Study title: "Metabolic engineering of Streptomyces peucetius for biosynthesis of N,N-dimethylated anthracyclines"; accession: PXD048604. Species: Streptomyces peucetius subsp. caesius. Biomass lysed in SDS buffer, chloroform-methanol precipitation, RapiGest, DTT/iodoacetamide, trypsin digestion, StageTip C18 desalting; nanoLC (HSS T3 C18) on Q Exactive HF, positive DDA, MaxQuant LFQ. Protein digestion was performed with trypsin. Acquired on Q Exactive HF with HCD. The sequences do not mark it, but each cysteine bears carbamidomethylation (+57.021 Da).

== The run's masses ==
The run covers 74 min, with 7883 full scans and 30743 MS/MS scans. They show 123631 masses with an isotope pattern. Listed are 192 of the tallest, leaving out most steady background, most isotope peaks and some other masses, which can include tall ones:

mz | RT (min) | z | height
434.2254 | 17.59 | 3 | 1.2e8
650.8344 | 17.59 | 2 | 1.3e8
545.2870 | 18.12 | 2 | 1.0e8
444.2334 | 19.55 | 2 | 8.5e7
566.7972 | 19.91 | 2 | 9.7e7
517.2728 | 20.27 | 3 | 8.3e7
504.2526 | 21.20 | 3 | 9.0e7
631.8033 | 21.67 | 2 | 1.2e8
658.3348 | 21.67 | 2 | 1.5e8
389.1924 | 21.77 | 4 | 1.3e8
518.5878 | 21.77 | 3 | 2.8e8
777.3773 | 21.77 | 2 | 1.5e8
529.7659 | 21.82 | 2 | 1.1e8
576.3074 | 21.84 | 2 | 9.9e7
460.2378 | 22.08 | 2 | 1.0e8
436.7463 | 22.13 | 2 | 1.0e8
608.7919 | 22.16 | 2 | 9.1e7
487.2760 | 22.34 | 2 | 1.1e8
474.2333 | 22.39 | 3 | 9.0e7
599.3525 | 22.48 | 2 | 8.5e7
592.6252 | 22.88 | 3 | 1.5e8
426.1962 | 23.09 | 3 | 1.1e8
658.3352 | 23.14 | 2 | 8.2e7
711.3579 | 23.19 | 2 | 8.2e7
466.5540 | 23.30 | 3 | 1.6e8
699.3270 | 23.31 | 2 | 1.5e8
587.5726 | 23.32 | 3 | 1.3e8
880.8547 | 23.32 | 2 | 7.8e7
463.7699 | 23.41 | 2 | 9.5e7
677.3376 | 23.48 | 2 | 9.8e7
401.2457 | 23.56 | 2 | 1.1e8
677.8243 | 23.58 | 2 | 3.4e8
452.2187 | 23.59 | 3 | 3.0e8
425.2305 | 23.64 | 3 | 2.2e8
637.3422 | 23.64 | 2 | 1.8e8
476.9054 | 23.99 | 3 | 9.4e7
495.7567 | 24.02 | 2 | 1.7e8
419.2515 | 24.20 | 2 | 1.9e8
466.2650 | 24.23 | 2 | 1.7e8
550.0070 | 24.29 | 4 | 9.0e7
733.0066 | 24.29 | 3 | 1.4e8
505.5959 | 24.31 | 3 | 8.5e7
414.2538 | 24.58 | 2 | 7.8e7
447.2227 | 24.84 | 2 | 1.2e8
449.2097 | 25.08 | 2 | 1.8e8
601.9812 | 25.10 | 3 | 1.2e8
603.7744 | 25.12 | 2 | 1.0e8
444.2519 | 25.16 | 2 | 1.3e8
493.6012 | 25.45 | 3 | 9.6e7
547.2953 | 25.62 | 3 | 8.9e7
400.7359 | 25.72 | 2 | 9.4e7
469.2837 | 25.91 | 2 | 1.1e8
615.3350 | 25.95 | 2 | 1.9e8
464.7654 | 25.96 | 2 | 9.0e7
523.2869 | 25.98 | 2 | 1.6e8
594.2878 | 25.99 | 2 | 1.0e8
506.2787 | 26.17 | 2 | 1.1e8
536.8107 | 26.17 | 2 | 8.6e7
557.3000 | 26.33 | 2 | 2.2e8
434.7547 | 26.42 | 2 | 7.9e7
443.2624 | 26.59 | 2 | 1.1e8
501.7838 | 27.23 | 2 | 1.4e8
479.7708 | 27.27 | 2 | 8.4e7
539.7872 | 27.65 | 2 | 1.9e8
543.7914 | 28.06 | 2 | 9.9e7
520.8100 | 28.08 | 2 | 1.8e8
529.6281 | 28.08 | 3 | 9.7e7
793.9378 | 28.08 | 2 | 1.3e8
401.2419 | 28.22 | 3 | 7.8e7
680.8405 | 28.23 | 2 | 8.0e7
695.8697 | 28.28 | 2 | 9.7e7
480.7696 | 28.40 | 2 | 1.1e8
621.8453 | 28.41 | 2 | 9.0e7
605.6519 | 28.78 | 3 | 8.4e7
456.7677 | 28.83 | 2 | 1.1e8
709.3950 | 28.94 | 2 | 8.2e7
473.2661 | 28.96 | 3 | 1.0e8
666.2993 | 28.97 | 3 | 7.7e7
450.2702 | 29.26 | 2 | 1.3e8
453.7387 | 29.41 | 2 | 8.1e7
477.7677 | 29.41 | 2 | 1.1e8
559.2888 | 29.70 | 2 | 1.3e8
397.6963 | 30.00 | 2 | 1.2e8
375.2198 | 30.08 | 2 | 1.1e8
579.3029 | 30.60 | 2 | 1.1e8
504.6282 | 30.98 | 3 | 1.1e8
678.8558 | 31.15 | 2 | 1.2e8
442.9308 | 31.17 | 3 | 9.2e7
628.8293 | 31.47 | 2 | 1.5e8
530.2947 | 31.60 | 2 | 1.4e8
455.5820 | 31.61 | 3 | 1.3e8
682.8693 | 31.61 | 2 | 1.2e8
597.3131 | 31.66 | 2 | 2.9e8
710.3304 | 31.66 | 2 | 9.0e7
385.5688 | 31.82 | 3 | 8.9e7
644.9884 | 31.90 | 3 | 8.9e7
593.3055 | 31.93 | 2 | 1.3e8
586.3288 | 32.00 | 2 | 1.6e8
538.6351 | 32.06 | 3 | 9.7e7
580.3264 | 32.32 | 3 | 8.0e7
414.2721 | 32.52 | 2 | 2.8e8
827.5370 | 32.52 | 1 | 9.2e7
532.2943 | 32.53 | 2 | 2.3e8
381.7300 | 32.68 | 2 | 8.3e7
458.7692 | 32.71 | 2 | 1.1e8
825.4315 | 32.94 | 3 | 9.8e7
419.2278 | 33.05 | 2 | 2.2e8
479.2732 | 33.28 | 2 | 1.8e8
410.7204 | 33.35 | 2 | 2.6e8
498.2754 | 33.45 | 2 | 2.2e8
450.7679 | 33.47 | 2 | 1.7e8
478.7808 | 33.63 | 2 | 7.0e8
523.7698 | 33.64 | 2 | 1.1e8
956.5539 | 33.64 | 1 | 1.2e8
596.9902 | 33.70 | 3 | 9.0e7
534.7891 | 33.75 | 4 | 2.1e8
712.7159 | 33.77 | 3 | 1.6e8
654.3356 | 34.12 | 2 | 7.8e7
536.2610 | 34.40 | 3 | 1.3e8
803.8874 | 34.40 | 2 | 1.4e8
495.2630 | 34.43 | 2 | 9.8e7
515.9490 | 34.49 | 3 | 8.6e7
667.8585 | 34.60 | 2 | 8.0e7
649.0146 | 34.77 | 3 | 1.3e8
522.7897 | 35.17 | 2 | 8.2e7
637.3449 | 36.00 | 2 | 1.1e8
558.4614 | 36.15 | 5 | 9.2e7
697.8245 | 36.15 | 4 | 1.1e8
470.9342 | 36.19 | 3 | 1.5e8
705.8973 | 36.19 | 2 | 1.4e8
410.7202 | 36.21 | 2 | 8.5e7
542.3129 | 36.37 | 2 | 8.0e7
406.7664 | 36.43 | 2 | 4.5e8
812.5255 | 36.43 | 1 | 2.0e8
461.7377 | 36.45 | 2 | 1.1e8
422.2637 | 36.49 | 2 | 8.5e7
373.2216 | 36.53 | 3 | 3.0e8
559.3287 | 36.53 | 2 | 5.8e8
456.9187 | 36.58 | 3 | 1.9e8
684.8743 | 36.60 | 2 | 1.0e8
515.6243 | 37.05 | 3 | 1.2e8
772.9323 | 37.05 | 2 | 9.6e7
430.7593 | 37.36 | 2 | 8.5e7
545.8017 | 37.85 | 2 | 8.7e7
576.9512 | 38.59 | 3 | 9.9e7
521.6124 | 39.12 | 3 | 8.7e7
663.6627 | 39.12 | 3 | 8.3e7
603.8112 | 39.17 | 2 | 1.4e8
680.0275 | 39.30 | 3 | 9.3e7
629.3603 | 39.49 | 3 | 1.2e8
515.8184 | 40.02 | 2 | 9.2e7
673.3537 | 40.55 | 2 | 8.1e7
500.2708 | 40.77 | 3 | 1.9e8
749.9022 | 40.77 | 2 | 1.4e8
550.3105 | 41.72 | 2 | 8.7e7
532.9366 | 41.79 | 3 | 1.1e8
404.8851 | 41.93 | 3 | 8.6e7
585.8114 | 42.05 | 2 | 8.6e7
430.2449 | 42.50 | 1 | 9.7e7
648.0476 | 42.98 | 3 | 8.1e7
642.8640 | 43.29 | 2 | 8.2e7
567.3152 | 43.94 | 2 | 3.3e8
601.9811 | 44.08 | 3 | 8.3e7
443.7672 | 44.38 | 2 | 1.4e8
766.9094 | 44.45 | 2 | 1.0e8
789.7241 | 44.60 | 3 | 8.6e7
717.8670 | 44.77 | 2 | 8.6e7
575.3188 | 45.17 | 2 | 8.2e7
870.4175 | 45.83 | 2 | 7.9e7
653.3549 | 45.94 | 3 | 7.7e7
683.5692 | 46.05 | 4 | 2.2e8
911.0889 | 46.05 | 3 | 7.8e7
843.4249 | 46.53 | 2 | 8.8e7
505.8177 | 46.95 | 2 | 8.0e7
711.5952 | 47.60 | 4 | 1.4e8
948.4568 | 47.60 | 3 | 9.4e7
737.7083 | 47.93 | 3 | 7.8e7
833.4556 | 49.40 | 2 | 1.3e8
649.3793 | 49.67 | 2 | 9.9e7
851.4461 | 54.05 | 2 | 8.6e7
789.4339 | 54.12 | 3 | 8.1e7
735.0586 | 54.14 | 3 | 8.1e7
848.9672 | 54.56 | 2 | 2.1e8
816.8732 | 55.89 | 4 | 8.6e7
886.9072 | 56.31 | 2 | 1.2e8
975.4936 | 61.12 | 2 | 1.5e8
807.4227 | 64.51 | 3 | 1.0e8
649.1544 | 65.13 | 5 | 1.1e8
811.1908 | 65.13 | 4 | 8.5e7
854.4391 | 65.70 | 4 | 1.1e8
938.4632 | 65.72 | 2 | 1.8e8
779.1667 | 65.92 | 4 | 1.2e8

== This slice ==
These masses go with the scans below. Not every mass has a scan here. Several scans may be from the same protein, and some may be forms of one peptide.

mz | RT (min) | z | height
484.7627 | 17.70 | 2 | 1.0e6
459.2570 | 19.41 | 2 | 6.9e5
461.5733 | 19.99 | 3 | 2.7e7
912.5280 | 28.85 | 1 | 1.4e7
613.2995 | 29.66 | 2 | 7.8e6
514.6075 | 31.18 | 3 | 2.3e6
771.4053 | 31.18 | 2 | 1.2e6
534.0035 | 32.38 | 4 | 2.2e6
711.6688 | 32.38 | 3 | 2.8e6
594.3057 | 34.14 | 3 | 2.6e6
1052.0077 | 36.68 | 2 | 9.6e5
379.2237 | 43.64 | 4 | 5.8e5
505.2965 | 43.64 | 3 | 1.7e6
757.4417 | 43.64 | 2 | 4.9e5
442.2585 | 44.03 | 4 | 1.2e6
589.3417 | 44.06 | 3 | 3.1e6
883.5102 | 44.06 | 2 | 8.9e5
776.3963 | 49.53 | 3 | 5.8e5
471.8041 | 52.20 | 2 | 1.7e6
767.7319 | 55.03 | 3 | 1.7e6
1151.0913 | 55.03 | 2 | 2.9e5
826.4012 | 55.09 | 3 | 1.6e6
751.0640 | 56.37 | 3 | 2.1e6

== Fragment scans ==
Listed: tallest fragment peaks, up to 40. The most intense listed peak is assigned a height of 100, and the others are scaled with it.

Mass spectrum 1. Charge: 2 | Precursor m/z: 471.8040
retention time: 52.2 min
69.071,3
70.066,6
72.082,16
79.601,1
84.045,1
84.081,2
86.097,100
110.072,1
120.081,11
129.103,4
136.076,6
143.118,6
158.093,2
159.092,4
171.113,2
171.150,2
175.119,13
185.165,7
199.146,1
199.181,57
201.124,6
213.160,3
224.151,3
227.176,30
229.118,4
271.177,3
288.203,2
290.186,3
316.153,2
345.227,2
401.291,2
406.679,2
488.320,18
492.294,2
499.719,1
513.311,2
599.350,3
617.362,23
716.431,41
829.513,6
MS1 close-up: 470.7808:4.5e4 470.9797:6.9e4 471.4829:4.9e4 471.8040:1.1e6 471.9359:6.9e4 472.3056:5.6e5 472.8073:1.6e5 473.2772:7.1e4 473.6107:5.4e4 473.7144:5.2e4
Proposed peptide: ILVESLLR
How sure: 0.99
What each peak is:
69.071,3 none
70.066,6 none
72.082,16 imm(V)
79.601,1 none
84.045,1 imm(E-H2O)
84.081,2 none
86.097,100 imm(L/I)
110.072,1 none
120.081,11 none
129.103,4 none
136.076,6 none
143.118,6 none
158.093,2 y_1-NH3
159.092,4 none
171.113,2 none
171.150,2 none
175.119,13 y_1
185.165,7 int. LV-CO
199.146,1 none
199.181,57 a_2
201.124,6 int. SL
213.160,3 int. LV
224.151,3 none
227.176,30 b_2
229.118,4 int. VE
271.177,3 y_2-NH3
288.203,2 y_2
290.186,3 none
316.153,2 int. VES
345.227,2 none
401.291,2 y_3
406.679,2 none
488.320,18 y_4
492.294,2 none
499.719,1 none
513.311,2 none
599.350,3 y_5-H2O
617.362,23 y_5
716.431,41 y_6
829.513,6 y_7

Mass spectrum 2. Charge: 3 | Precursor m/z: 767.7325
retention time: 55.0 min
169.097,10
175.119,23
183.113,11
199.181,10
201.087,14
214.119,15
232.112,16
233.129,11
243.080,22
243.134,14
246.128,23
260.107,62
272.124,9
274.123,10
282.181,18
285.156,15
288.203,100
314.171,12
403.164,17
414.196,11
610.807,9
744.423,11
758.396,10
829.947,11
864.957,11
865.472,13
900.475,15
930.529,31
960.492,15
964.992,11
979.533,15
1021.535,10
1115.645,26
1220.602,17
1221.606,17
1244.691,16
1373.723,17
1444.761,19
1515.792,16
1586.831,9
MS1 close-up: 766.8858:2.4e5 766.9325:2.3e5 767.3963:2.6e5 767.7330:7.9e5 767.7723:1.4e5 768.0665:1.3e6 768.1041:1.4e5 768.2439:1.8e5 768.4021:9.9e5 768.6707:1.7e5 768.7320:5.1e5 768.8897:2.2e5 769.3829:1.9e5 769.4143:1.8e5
Proposed peptide: VCLEAAAAAAEEGKSVEVLDLR
How sure: 0.99
What each peak is:
169.097,10 none
175.119,23 y_1
183.113,11 none
199.181,10 none
201.087,14 int. EA
214.119,15 int. AAA
232.112,16 a_2
233.129,11 none
243.080,22 none
243.134,14 int. LE
246.128,23 int. CL-CO
260.107,62 b_2
272.124,9 int. EAA
274.123,10 int. CL
282.181,18 none
285.156,15 int. AAAA
288.203,100 y_2
314.171,12 int. LEA
403.164,17 int. CLE
414.196,11 none
610.807,9 none
744.423,11 y_6
758.396,10 y_14(2+)
829.947,11 none
864.957,11 y_17(2+)
865.472,13 none
900.475,15 y_18(2+)
930.529,31 y_8
960.492,15 none
964.992,11 y_19(2+)
979.533,15 none
1021.535,10 y_20(2+)
1115.645,26 y_10
1220.602,17 none
1221.606,17 none
1244.691,16 y_11
1373.723,17 y_12
1444.761,19 y_13
1515.792,16 y_14
1586.831,9 y_15

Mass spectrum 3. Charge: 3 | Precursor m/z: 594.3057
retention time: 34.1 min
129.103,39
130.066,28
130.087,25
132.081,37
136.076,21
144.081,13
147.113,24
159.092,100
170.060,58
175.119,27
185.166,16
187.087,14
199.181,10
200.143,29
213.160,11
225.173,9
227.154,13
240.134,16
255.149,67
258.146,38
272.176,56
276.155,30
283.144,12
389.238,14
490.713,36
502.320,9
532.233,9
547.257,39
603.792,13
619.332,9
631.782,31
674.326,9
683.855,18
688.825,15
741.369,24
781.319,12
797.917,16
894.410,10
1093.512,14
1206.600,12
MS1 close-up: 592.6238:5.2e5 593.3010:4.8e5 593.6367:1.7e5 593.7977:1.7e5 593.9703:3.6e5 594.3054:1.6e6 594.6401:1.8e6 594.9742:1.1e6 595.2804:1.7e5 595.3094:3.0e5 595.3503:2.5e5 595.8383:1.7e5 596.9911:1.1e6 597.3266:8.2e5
Proposed peptide: unassigned

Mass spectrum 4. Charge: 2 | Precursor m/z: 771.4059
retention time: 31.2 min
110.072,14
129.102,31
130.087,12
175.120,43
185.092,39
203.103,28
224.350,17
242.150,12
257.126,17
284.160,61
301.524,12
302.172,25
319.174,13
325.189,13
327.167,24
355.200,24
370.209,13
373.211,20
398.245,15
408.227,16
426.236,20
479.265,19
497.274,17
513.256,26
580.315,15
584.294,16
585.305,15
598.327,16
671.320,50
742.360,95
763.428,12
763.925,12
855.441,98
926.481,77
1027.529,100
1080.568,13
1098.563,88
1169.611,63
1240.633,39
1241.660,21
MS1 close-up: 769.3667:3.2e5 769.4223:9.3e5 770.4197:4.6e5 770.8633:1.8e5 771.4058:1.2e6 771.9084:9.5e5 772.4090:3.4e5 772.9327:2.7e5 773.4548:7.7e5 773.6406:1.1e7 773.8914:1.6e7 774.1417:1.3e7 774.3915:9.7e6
Proposed peptide: TTVAAATALASAGHGSR
How sure: 0.99
What each peak is:
110.072,14 imm(H)
129.102,31 none
130.087,12 none
175.120,43 y_1
185.092,39 b_2-H2O
203.103,28 b_2
224.350,17 none
242.150,12 int. VAA
257.126,17 none
284.160,61 b_3-H2O
301.524,12 none
302.172,25 b_3
319.174,13 y_3
325.189,13 none
327.167,24 none
355.200,24 b_4-H2O
370.209,13 none
373.211,20 b_4
398.245,15 none
408.227,16 none
426.236,20 b_5-H2O
479.265,19 none
497.274,17 b_6-H2O
513.256,26 y_5
580.315,15 none
584.294,16 y_6
585.305,15 y_13(2+)
598.327,16 b_7-H2O
671.320,50 y_7
742.360,95 y_8
763.428,12 none
763.925,12 none
855.441,98 y_9
926.481,77 y_10
1027.529,100 y_11
1080.568,13 y_12-H2O
1098.563,88 y_12
1169.611,63 y_13
1240.633,39 y_14
1241.660,21 none

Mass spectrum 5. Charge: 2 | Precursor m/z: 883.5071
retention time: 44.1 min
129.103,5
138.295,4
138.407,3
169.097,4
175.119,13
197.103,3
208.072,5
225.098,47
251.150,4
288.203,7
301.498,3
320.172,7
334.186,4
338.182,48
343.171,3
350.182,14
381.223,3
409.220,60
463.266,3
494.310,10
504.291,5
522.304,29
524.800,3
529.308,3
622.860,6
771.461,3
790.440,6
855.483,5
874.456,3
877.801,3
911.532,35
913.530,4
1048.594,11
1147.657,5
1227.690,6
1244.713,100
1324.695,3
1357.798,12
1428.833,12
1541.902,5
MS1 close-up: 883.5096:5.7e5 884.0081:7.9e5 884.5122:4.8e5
Proposed peptide: SHLALPVHPLTAGPSLR
How sure: 0.99
What each peak is:
129.103,5 none
138.295,4 none
138.407,3 none
169.097,4 none
175.119,13 y_1
197.103,3 a_2
208.072,5 none
225.098,47 b_2
251.150,4 int. HL
288.203,7 y_2
301.498,3 none
320.172,7 b_3-H2O
334.186,4 int. PVH
338.182,48 b_3
343.171,3 none
350.182,14 none
381.223,3 a_4
409.220,60 b_4
463.266,3 none
494.310,10 a_5
504.291,5 b_5-H2O
522.304,29 b_5
524.800,3 y_10(2+)
529.308,3 y_5
622.860,6 y_12(2+)
771.461,3 y_15(2+)
790.440,6 none
855.483,5 b_8
874.456,3 none
877.801,3 none
911.532,35 y_9
913.530,4 none
1048.594,11 y_10
1147.657,5 y_11
1227.690,6 y_12-NH3
1244.713,100 y_12
1324.695,3 none
1357.798,12 y_13
1428.833,12 y_14
1541.902,5 none

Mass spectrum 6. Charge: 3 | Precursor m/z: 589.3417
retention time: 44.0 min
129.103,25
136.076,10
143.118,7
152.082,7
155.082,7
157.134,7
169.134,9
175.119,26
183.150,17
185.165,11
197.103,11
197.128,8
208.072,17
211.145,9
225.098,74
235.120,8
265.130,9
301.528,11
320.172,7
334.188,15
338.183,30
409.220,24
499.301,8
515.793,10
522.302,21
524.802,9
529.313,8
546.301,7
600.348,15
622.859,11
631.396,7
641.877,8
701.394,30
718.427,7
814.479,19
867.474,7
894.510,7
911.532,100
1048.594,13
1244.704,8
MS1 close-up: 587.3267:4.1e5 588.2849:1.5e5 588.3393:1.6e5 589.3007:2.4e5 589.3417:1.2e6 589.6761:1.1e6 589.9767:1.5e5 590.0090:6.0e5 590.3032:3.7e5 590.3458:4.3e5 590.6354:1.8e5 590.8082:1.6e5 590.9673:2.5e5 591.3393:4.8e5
The same neutral mass as scan 5, in a different charge state and at about the same time. Shared peaks include that scan's b_5, y_1, y_5, y_9, y_10, y_10(2+), y_12 and y_12(2+).
Proposed peptide: SHLALPVHPLTAGPSLR
How sure: 0.99
What each peak is:
129.103,25 none
136.076,10 none
143.118,7 none
152.082,7 none
155.082,7 int. GP
157.134,7 none
169.134,9 int. PV-CO
175.119,26 y_1
183.150,17 int. LP-CO
185.165,11 none
197.103,11 a_2
197.128,8 int. PV
208.072,17 none
211.145,9 int. LP
225.098,74 b_2
235.120,8 int. HP
265.130,9 none
301.528,11 none
320.172,7 b_3-H2O
334.188,15 int. PVH
338.183,30 b_3
409.220,24 b_4
499.301,8 none
515.793,10 y_10-H2O(2+)
522.302,21 b_5
524.802,9 y_10(2+)
529.313,8 y_5
546.301,7 none
600.348,15 y_6
622.859,11 y_12(2+)
631.396,7 none
641.877,8 none
701.394,30 y_7
718.427,7 b_7
814.479,19 y_8
867.474,7 none
894.510,7 y_9-NH3
911.532,100 y_9
1048.594,13 y_10
1244.704,8 y_12

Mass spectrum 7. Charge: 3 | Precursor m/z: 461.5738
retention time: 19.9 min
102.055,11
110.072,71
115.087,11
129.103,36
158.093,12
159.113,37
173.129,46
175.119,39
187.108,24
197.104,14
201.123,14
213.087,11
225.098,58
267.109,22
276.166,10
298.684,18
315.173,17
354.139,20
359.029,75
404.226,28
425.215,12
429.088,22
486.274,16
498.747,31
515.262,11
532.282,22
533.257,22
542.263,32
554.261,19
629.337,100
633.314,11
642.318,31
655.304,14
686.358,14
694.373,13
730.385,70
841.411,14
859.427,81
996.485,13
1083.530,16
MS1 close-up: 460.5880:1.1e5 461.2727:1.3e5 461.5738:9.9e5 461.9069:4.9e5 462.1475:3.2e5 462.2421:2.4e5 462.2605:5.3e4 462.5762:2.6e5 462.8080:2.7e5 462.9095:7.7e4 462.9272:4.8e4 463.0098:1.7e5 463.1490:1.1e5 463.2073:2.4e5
Proposed peptide: HDTVTLSQPATGR
How sure: 0.35
Lower-ranked matches: HDTVTLSPQATGR (confidence 0.15)
Two adjacent residues could be the other way round.
What each peak is (best match):
102.055,11 none
110.072,71 imm(H)
115.087,11 none
129.103,36 none
158.093,12 y_1-NH3
159.113,37 none
173.129,46 none
175.119,39 y_1
187.108,24 none
197.104,14 none
201.123,14 none
213.087,11 none
225.098,58 a_2
267.109,22 none
276.166,10 none
298.684,18 none
315.173,17 y_6(2+)
354.139,20 b_3
359.029,75 none
404.226,28 y_4
425.215,12 none
429.088,22 none
486.274,16 none
498.747,31 none
515.262,11 none
532.282,22 none
533.257,22 none
542.263,32 none
554.261,19 b_5
629.337,100 y_6
633.314,11 none
642.318,31 none
655.304,14 none
686.358,14 none
694.373,13 none
730.385,70 none
841.411,14 none
859.427,81 none
996.485,13 none
1083.530,16 none

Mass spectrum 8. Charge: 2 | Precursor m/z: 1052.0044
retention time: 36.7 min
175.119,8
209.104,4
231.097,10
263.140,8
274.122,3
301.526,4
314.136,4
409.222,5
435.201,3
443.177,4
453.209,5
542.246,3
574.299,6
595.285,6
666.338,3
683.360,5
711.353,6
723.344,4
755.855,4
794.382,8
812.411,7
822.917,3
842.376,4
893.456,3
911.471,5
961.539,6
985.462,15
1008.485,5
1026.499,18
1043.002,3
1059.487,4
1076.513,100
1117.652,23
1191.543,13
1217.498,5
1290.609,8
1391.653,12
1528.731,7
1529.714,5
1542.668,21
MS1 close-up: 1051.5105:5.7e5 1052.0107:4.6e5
Proposed peptide: ALFGNAHTVDPGQAQGEYAR at M+1
How sure: 0.90
What each peak is:
175.119,8 y_1
209.104,4 int. AH
231.097,10 none
263.140,8 none
274.122,3 none
301.526,4 none
314.136,4 none
409.222,5 y_3
435.201,3 none
443.177,4 none
453.209,5 int. HTVD
542.246,3 none
574.299,6 b_6
595.285,6 y_5
666.338,3 none
683.360,5 a_7
711.353,6 b_7
723.344,4 y_6
755.855,4 y_14-H2O(2+)
794.382,8 y_7
812.411,7 b_8
822.917,3 none
842.376,4 none
893.456,3 b_9-H2O
911.471,5 b_9
961.539,6 none
985.462,15 none
1008.485,5 b_10-H2O
1026.499,18 b_10
1043.002,3 p-NH3(2+)
1059.487,4 y_10-NH3
1076.513,100 y_10
1117.652,23 none
1191.543,13 y_11
1217.498,5 none
1290.609,8 y_12
1391.653,12 y_13
1528.731,7 y_14
1529.714,5 none
1542.668,21 none

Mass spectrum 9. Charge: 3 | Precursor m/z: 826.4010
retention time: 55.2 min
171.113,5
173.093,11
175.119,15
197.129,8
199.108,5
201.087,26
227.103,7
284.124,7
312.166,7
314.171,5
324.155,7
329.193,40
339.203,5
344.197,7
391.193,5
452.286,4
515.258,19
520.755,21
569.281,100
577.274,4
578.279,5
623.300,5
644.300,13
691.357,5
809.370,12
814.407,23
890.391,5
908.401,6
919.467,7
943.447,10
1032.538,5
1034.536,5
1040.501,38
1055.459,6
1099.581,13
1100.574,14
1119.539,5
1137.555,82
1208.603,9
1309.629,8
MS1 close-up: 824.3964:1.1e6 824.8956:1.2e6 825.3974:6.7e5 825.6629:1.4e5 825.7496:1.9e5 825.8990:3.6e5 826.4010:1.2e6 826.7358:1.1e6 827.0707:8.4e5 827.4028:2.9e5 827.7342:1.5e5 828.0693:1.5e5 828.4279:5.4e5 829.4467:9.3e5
Proposed peptide: no peptide assigned

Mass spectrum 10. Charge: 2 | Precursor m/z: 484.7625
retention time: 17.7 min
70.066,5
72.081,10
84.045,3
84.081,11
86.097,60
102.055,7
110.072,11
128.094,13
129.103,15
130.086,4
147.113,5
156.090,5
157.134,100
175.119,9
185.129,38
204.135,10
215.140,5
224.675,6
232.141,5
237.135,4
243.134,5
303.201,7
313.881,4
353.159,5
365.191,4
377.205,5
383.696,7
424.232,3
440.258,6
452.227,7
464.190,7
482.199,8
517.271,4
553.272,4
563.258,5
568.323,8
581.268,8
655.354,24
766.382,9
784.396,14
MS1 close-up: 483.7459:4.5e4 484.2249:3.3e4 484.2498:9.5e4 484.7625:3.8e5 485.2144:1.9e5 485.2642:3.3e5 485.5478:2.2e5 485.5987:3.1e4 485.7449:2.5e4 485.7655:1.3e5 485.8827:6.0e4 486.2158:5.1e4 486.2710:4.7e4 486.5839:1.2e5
Proposed peptide: ALESGAHVGK
How sure: 0.99
What each peak is:
70.066,5 none
72.081,10 imm(V)
84.045,3 imm(E-H2O)
84.081,11 imm(K-NH3)
86.097,60 imm(L/I)
102.055,7 imm(E)
110.072,11 imm(H)
128.094,13 none
129.103,15 y_1-H2O
130.086,4 y_1-NH3
147.113,5 y_1
156.090,5 none
157.134,100 a_2
175.119,9 none
185.129,38 b_2
204.135,10 y_2
215.140,5 int. LE-CO
224.675,6 none
232.141,5 none
237.135,4 int. HV
243.134,5 int. LE
303.201,7 y_3
313.881,4 none
353.159,5 int. SGAH
365.191,4 int. GAHV
377.205,5 none
383.696,7 y_8-H2O(2+)
424.232,3 none
440.258,6 y_4
452.227,7 none
464.190,7 none
482.199,8 none
517.271,4 none
553.272,4 none
563.258,5 none
568.323,8 y_6
581.268,8 none
655.354,24 y_7
766.382,9 y_8-H2O
784.396,14 y_8

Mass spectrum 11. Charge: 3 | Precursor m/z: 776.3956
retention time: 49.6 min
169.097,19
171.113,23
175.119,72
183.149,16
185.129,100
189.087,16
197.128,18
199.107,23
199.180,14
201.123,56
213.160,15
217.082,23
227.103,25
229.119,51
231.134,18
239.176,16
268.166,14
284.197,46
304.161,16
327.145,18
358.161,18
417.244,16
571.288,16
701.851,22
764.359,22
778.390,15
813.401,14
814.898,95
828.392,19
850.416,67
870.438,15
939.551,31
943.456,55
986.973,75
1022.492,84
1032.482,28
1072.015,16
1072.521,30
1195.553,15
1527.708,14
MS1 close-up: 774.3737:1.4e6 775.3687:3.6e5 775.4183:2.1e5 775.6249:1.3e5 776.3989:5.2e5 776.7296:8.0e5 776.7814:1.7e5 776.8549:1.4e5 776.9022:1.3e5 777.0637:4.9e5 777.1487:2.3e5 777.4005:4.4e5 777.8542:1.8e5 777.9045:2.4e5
Proposed peptide: ALVASWAPESAEEVGRQELER
How sure: 0.99
What each peak is:
169.097,19 int. AP
171.113,23 int. VA
175.119,72 y_1
183.149,16 none
185.129,100 b_2
189.087,16 int. ES-CO
197.128,18 none
199.107,23 int. PE-CO
199.180,14 none
201.123,56 int. EV-CO
213.160,15 int. LV
217.082,23 int. ES
227.103,25 int. PE
229.119,51 int. EV
231.134,18 none
239.176,16 none
268.166,14 none
284.197,46 b_3
304.161,16 y_2
327.145,18 none
358.161,18 int. EEV
417.244,16 y_3
571.288,16 none
701.851,22 y_12(2+)
764.359,22 none
778.390,15 none
813.401,14 none
814.898,95 y_14(2+)
828.392,19 none
850.416,67 y_15(2+)
870.438,15 y_7-NH3
939.551,31 none
943.456,55 y_16(2+)
986.973,75 y_17(2+)
1022.492,84 y_18(2+)
1032.482,28 none
1072.015,16 y_19(2+)
1072.521,30 y_19(2+) 13C
1195.553,15 none
1527.708,14 none

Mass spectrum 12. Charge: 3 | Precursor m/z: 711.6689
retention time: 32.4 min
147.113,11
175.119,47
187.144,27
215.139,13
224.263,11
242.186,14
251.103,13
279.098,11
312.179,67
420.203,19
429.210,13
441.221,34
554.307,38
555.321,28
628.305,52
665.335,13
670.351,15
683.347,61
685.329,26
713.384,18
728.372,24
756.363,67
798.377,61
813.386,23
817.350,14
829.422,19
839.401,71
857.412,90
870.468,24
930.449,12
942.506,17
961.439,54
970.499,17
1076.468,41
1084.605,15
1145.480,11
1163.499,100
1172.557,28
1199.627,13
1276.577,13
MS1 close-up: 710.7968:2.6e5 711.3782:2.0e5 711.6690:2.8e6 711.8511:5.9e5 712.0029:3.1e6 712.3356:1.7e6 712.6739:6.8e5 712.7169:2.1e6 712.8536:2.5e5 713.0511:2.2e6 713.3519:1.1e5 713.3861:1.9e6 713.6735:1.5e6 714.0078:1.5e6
Proposed peptide: AGRVEDGATISDYDEIEHR
How sure: 0.99
What each peak is:
147.113,11 none
175.119,47 y_1
187.144,27 int. TI-CO
215.139,13 int. TI
224.263,11 none
242.186,14 none
251.103,13 int. DY-CO
279.098,11 int. DY
312.179,67 y_2
420.203,19 b_9-H2O(2+)
429.210,13 b_9(2+)
441.221,34 y_3
554.307,38 y_4
555.321,28 none
628.305,52 b_6
665.335,13 y_5-H2O
670.351,15 none
683.347,61 y_5
685.329,26 b_7
713.384,18 none
728.372,24 a_8
756.363,67 b_8
798.377,61 y_6
813.386,23 none
817.350,14 none
829.422,19 a_9
839.401,71 b_9-H2O
857.412,90 b_9
870.468,24 none
930.449,12 none
942.506,17 a_10
961.439,54 y_7
970.499,17 b_10
1076.468,41 y_8
1084.605,15 none
1145.480,11 y_9-H2O
1163.499,100 y_9
1172.557,28 b_12
1199.627,13 none
1276.577,13 y_10

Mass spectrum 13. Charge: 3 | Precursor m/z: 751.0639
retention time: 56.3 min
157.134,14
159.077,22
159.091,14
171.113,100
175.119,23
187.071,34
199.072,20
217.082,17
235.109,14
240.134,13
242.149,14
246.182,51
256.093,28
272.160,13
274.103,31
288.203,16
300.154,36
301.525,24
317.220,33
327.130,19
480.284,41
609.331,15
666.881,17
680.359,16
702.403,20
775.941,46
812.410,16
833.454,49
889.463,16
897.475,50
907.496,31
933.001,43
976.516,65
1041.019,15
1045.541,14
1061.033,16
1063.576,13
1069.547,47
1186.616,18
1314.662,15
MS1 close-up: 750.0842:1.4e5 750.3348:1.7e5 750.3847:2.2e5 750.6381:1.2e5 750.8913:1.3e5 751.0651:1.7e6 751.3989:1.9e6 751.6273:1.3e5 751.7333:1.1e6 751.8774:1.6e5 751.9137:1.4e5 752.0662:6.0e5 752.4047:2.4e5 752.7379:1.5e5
Proposed peptide: LGESAQDFALRGVGVAAEYAVK
How sure: 0.85
Lower-ranked matches: IGESAQDFALRGVGVAAEYAVK (confidence 0.15)
These differ only by I and L, which have the same mass.
What each peak is (best match):
157.134,14 none
159.077,22 int. SA
159.091,14 none
171.113,100 b_2
175.119,23 none
187.071,34 int. GE
199.072,20 int. ES-H2O
217.082,17 int. ES
235.109,14 int. YA
240.134,13 none
242.149,14 int. VAA
246.182,51 y_2
256.093,28 int. GES-H2O
272.160,13 a_3
274.103,31 int. GES
288.203,16 none
300.154,36 b_3
301.525,24 none
317.220,33 y_3
327.130,19 none
480.284,41 y_4
609.331,15 y_5
666.881,17 y_13(2+)
680.359,16 y_6
702.403,20 y_14(2+)
775.941,46 y_15(2+)
812.410,16 none
833.454,49 y_16(2+)
889.463,16 y_9-H2O
897.475,50 y_17(2+)
907.496,31 y_9
933.001,43 y_18(2+)
976.516,65 y_19(2+)
1041.019,15 y_20(2+)
1045.541,14 none
1061.033,16 y_21-NH3(2+)
1063.576,13 y_11
1069.547,47 y_21(2+)
1186.616,18 none
1314.662,15 none

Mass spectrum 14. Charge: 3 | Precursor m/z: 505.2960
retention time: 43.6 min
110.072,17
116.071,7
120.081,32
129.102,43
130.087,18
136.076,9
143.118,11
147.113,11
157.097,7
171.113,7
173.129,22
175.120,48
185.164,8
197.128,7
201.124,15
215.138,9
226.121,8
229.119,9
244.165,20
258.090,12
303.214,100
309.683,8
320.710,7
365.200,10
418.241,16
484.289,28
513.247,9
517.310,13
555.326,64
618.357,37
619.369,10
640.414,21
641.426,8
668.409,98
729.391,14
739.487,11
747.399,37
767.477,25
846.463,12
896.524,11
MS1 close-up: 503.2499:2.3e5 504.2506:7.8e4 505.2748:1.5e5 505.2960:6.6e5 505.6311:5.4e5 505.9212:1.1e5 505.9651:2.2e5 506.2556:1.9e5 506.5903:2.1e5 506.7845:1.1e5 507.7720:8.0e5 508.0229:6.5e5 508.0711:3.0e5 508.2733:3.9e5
Proposed peptide: VRLDALVETVDKR
How sure: 0.99
What each peak is:
110.072,17 none
116.071,7 none
120.081,32 b_2-NH3(2+)
129.102,43 none
130.087,18 none
136.076,9 none
143.118,11 none
147.113,11 none
157.097,7 none
171.113,7 none
173.129,22 int. TV-CO
175.120,48 y_1
185.164,8 none
197.128,7 none
201.124,15 int. TV
215.138,9 none
226.121,8 none
229.119,9 int. LD
244.165,20 none
258.090,12 none
303.214,100 y_2
309.683,8 y_5(2+)
320.710,7 none
365.200,10 y_6-H2O(2+)
418.241,16 y_3
484.289,28 b_4
513.247,9 none
517.310,13 y_4
555.326,64 b_5
618.357,37 y_5
619.369,10 none
640.414,21 a_6
641.426,8 none
668.409,98 b_6
729.391,14 y_6-H2O
739.487,11 a_7
747.399,37 y_6
767.477,25 b_7
846.463,12 y_7
896.524,11 b_8

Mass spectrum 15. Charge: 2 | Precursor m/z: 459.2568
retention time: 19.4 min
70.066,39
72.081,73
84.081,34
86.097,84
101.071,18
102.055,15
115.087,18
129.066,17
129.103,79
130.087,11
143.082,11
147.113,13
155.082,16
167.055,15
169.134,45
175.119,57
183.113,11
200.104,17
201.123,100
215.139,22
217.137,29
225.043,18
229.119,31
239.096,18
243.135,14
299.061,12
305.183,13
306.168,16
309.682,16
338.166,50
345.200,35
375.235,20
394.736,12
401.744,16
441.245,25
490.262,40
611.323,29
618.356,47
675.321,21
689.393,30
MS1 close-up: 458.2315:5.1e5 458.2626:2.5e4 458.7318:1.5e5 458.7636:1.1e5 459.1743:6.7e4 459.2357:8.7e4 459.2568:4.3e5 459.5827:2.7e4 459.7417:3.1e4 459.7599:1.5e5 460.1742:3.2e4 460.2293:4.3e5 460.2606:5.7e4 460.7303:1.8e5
Proposed peptide: DLAKDTVR
How sure: 0.95
What each peak is:
70.066,39 none
72.081,73 imm(V)
84.081,34 imm(K-NH3)
86.097,84 imm(L/I)
101.071,18 none
102.055,15 none
115.087,18 none
129.066,17 none
129.103,79 none
130.087,11 none
143.082,11 none
147.113,13 none
155.082,16 none
167.055,15 none
169.134,45 none
175.119,57 y_1
183.113,11 none
200.104,17 none
201.123,100 a_2
215.139,22 none
217.137,29 none
225.043,18 none
229.119,31 b_2
239.096,18 none
243.135,14 none
299.061,12 none
305.183,13 none
306.168,16 none
309.682,16 y_5(2+)
338.166,50 none
345.200,35 y_6(2+)
375.235,20 y_3
394.736,12 none
401.744,16 y_7(2+)
441.245,25 none
490.262,40 y_4
611.323,29 none
618.356,47 y_5
675.321,21 none
689.393,30 y_6

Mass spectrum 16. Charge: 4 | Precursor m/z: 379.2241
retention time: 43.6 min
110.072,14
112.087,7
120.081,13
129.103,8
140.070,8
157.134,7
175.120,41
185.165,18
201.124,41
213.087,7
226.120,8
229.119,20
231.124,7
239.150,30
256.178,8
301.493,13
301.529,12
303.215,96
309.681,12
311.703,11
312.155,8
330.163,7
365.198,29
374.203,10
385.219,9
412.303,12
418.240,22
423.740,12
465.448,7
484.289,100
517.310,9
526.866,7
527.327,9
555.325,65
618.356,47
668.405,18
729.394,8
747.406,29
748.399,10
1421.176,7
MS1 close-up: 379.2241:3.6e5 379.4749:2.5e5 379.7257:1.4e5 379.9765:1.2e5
The same neutral mass as scan 14, in a different charge state and at about the same time. Shared peaks include scan 14's b_6, y_1, y_2, y_3, y_4, y_5, y_5(2+) and y_6.
Proposed peptide: VRLDALVETVDKR
How sure: 0.99
What each peak is:
110.072,14 none
112.087,7 imm(R-NH3)
120.081,13 none
129.103,8 none
140.070,8 none
157.134,7 none
175.120,41 y_1
185.165,18 none
201.124,41 int. TV
213.087,7 none
226.120,8 none
229.119,20 int. LD
231.124,7 none
239.150,30 b_2-NH3
256.178,8 b_2
301.493,13 none
301.529,12 none
303.215,96 y_2
309.681,12 y_5(2+)
311.703,11 none
312.155,8 none
330.163,7 none
365.198,29 y_6-H2O(2+)
374.203,10 y_6(2+)
385.219,9 int. RLD
412.303,12 none
418.240,22 y_3
423.740,12 y_7(2+)
465.448,7 none
484.289,100 b_4
517.310,9 y_4
526.866,7 none
527.327,9 none
555.325,65 b_5
618.356,47 y_5
668.405,18 b_6
729.394,8 y_6-H2O
747.406,29 y_6
748.399,10 none
1421.176,7 none

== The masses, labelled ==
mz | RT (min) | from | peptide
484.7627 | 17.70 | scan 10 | ALESGAHVGK
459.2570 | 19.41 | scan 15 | DLAKDTVR
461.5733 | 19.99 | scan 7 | HDTVTLSQPATGR (only a guess)
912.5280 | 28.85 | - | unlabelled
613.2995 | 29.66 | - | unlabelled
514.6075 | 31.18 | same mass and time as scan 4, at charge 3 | TTVAAATALASAGHGSR
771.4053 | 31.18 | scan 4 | TTVAAATALASAGHGSR
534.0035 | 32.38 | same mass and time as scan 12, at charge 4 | AGRVEDGATISDYDEIEHR
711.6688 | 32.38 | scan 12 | AGRVEDGATISDYDEIEHR
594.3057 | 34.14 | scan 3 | unlabelled
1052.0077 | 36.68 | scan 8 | ALFGNAHTVDPGQAQGEYAR at M+1
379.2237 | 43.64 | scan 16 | VRLDALVETVDKR
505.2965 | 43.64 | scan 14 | VRLDALVETVDKR
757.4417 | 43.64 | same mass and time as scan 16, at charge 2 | VRLDALVETVDKR
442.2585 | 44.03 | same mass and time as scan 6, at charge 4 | SHLALPVHPLTAGPSLR
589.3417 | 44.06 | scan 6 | SHLALPVHPLTAGPSLR
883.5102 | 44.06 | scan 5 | SHLALPVHPLTAGPSLR
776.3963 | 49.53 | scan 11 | ALVASWAPESAEEVGRQELER
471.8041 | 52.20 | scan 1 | ILVESLLR
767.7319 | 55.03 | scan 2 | VCLEAAAAAAEEGKSVEVLDLR
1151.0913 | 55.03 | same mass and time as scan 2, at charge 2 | VCLEAAAAAAEEGKSVEVLDLR
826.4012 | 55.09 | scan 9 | unlabelled
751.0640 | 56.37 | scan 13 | LGESAQDFALRGVGVAAEYAVK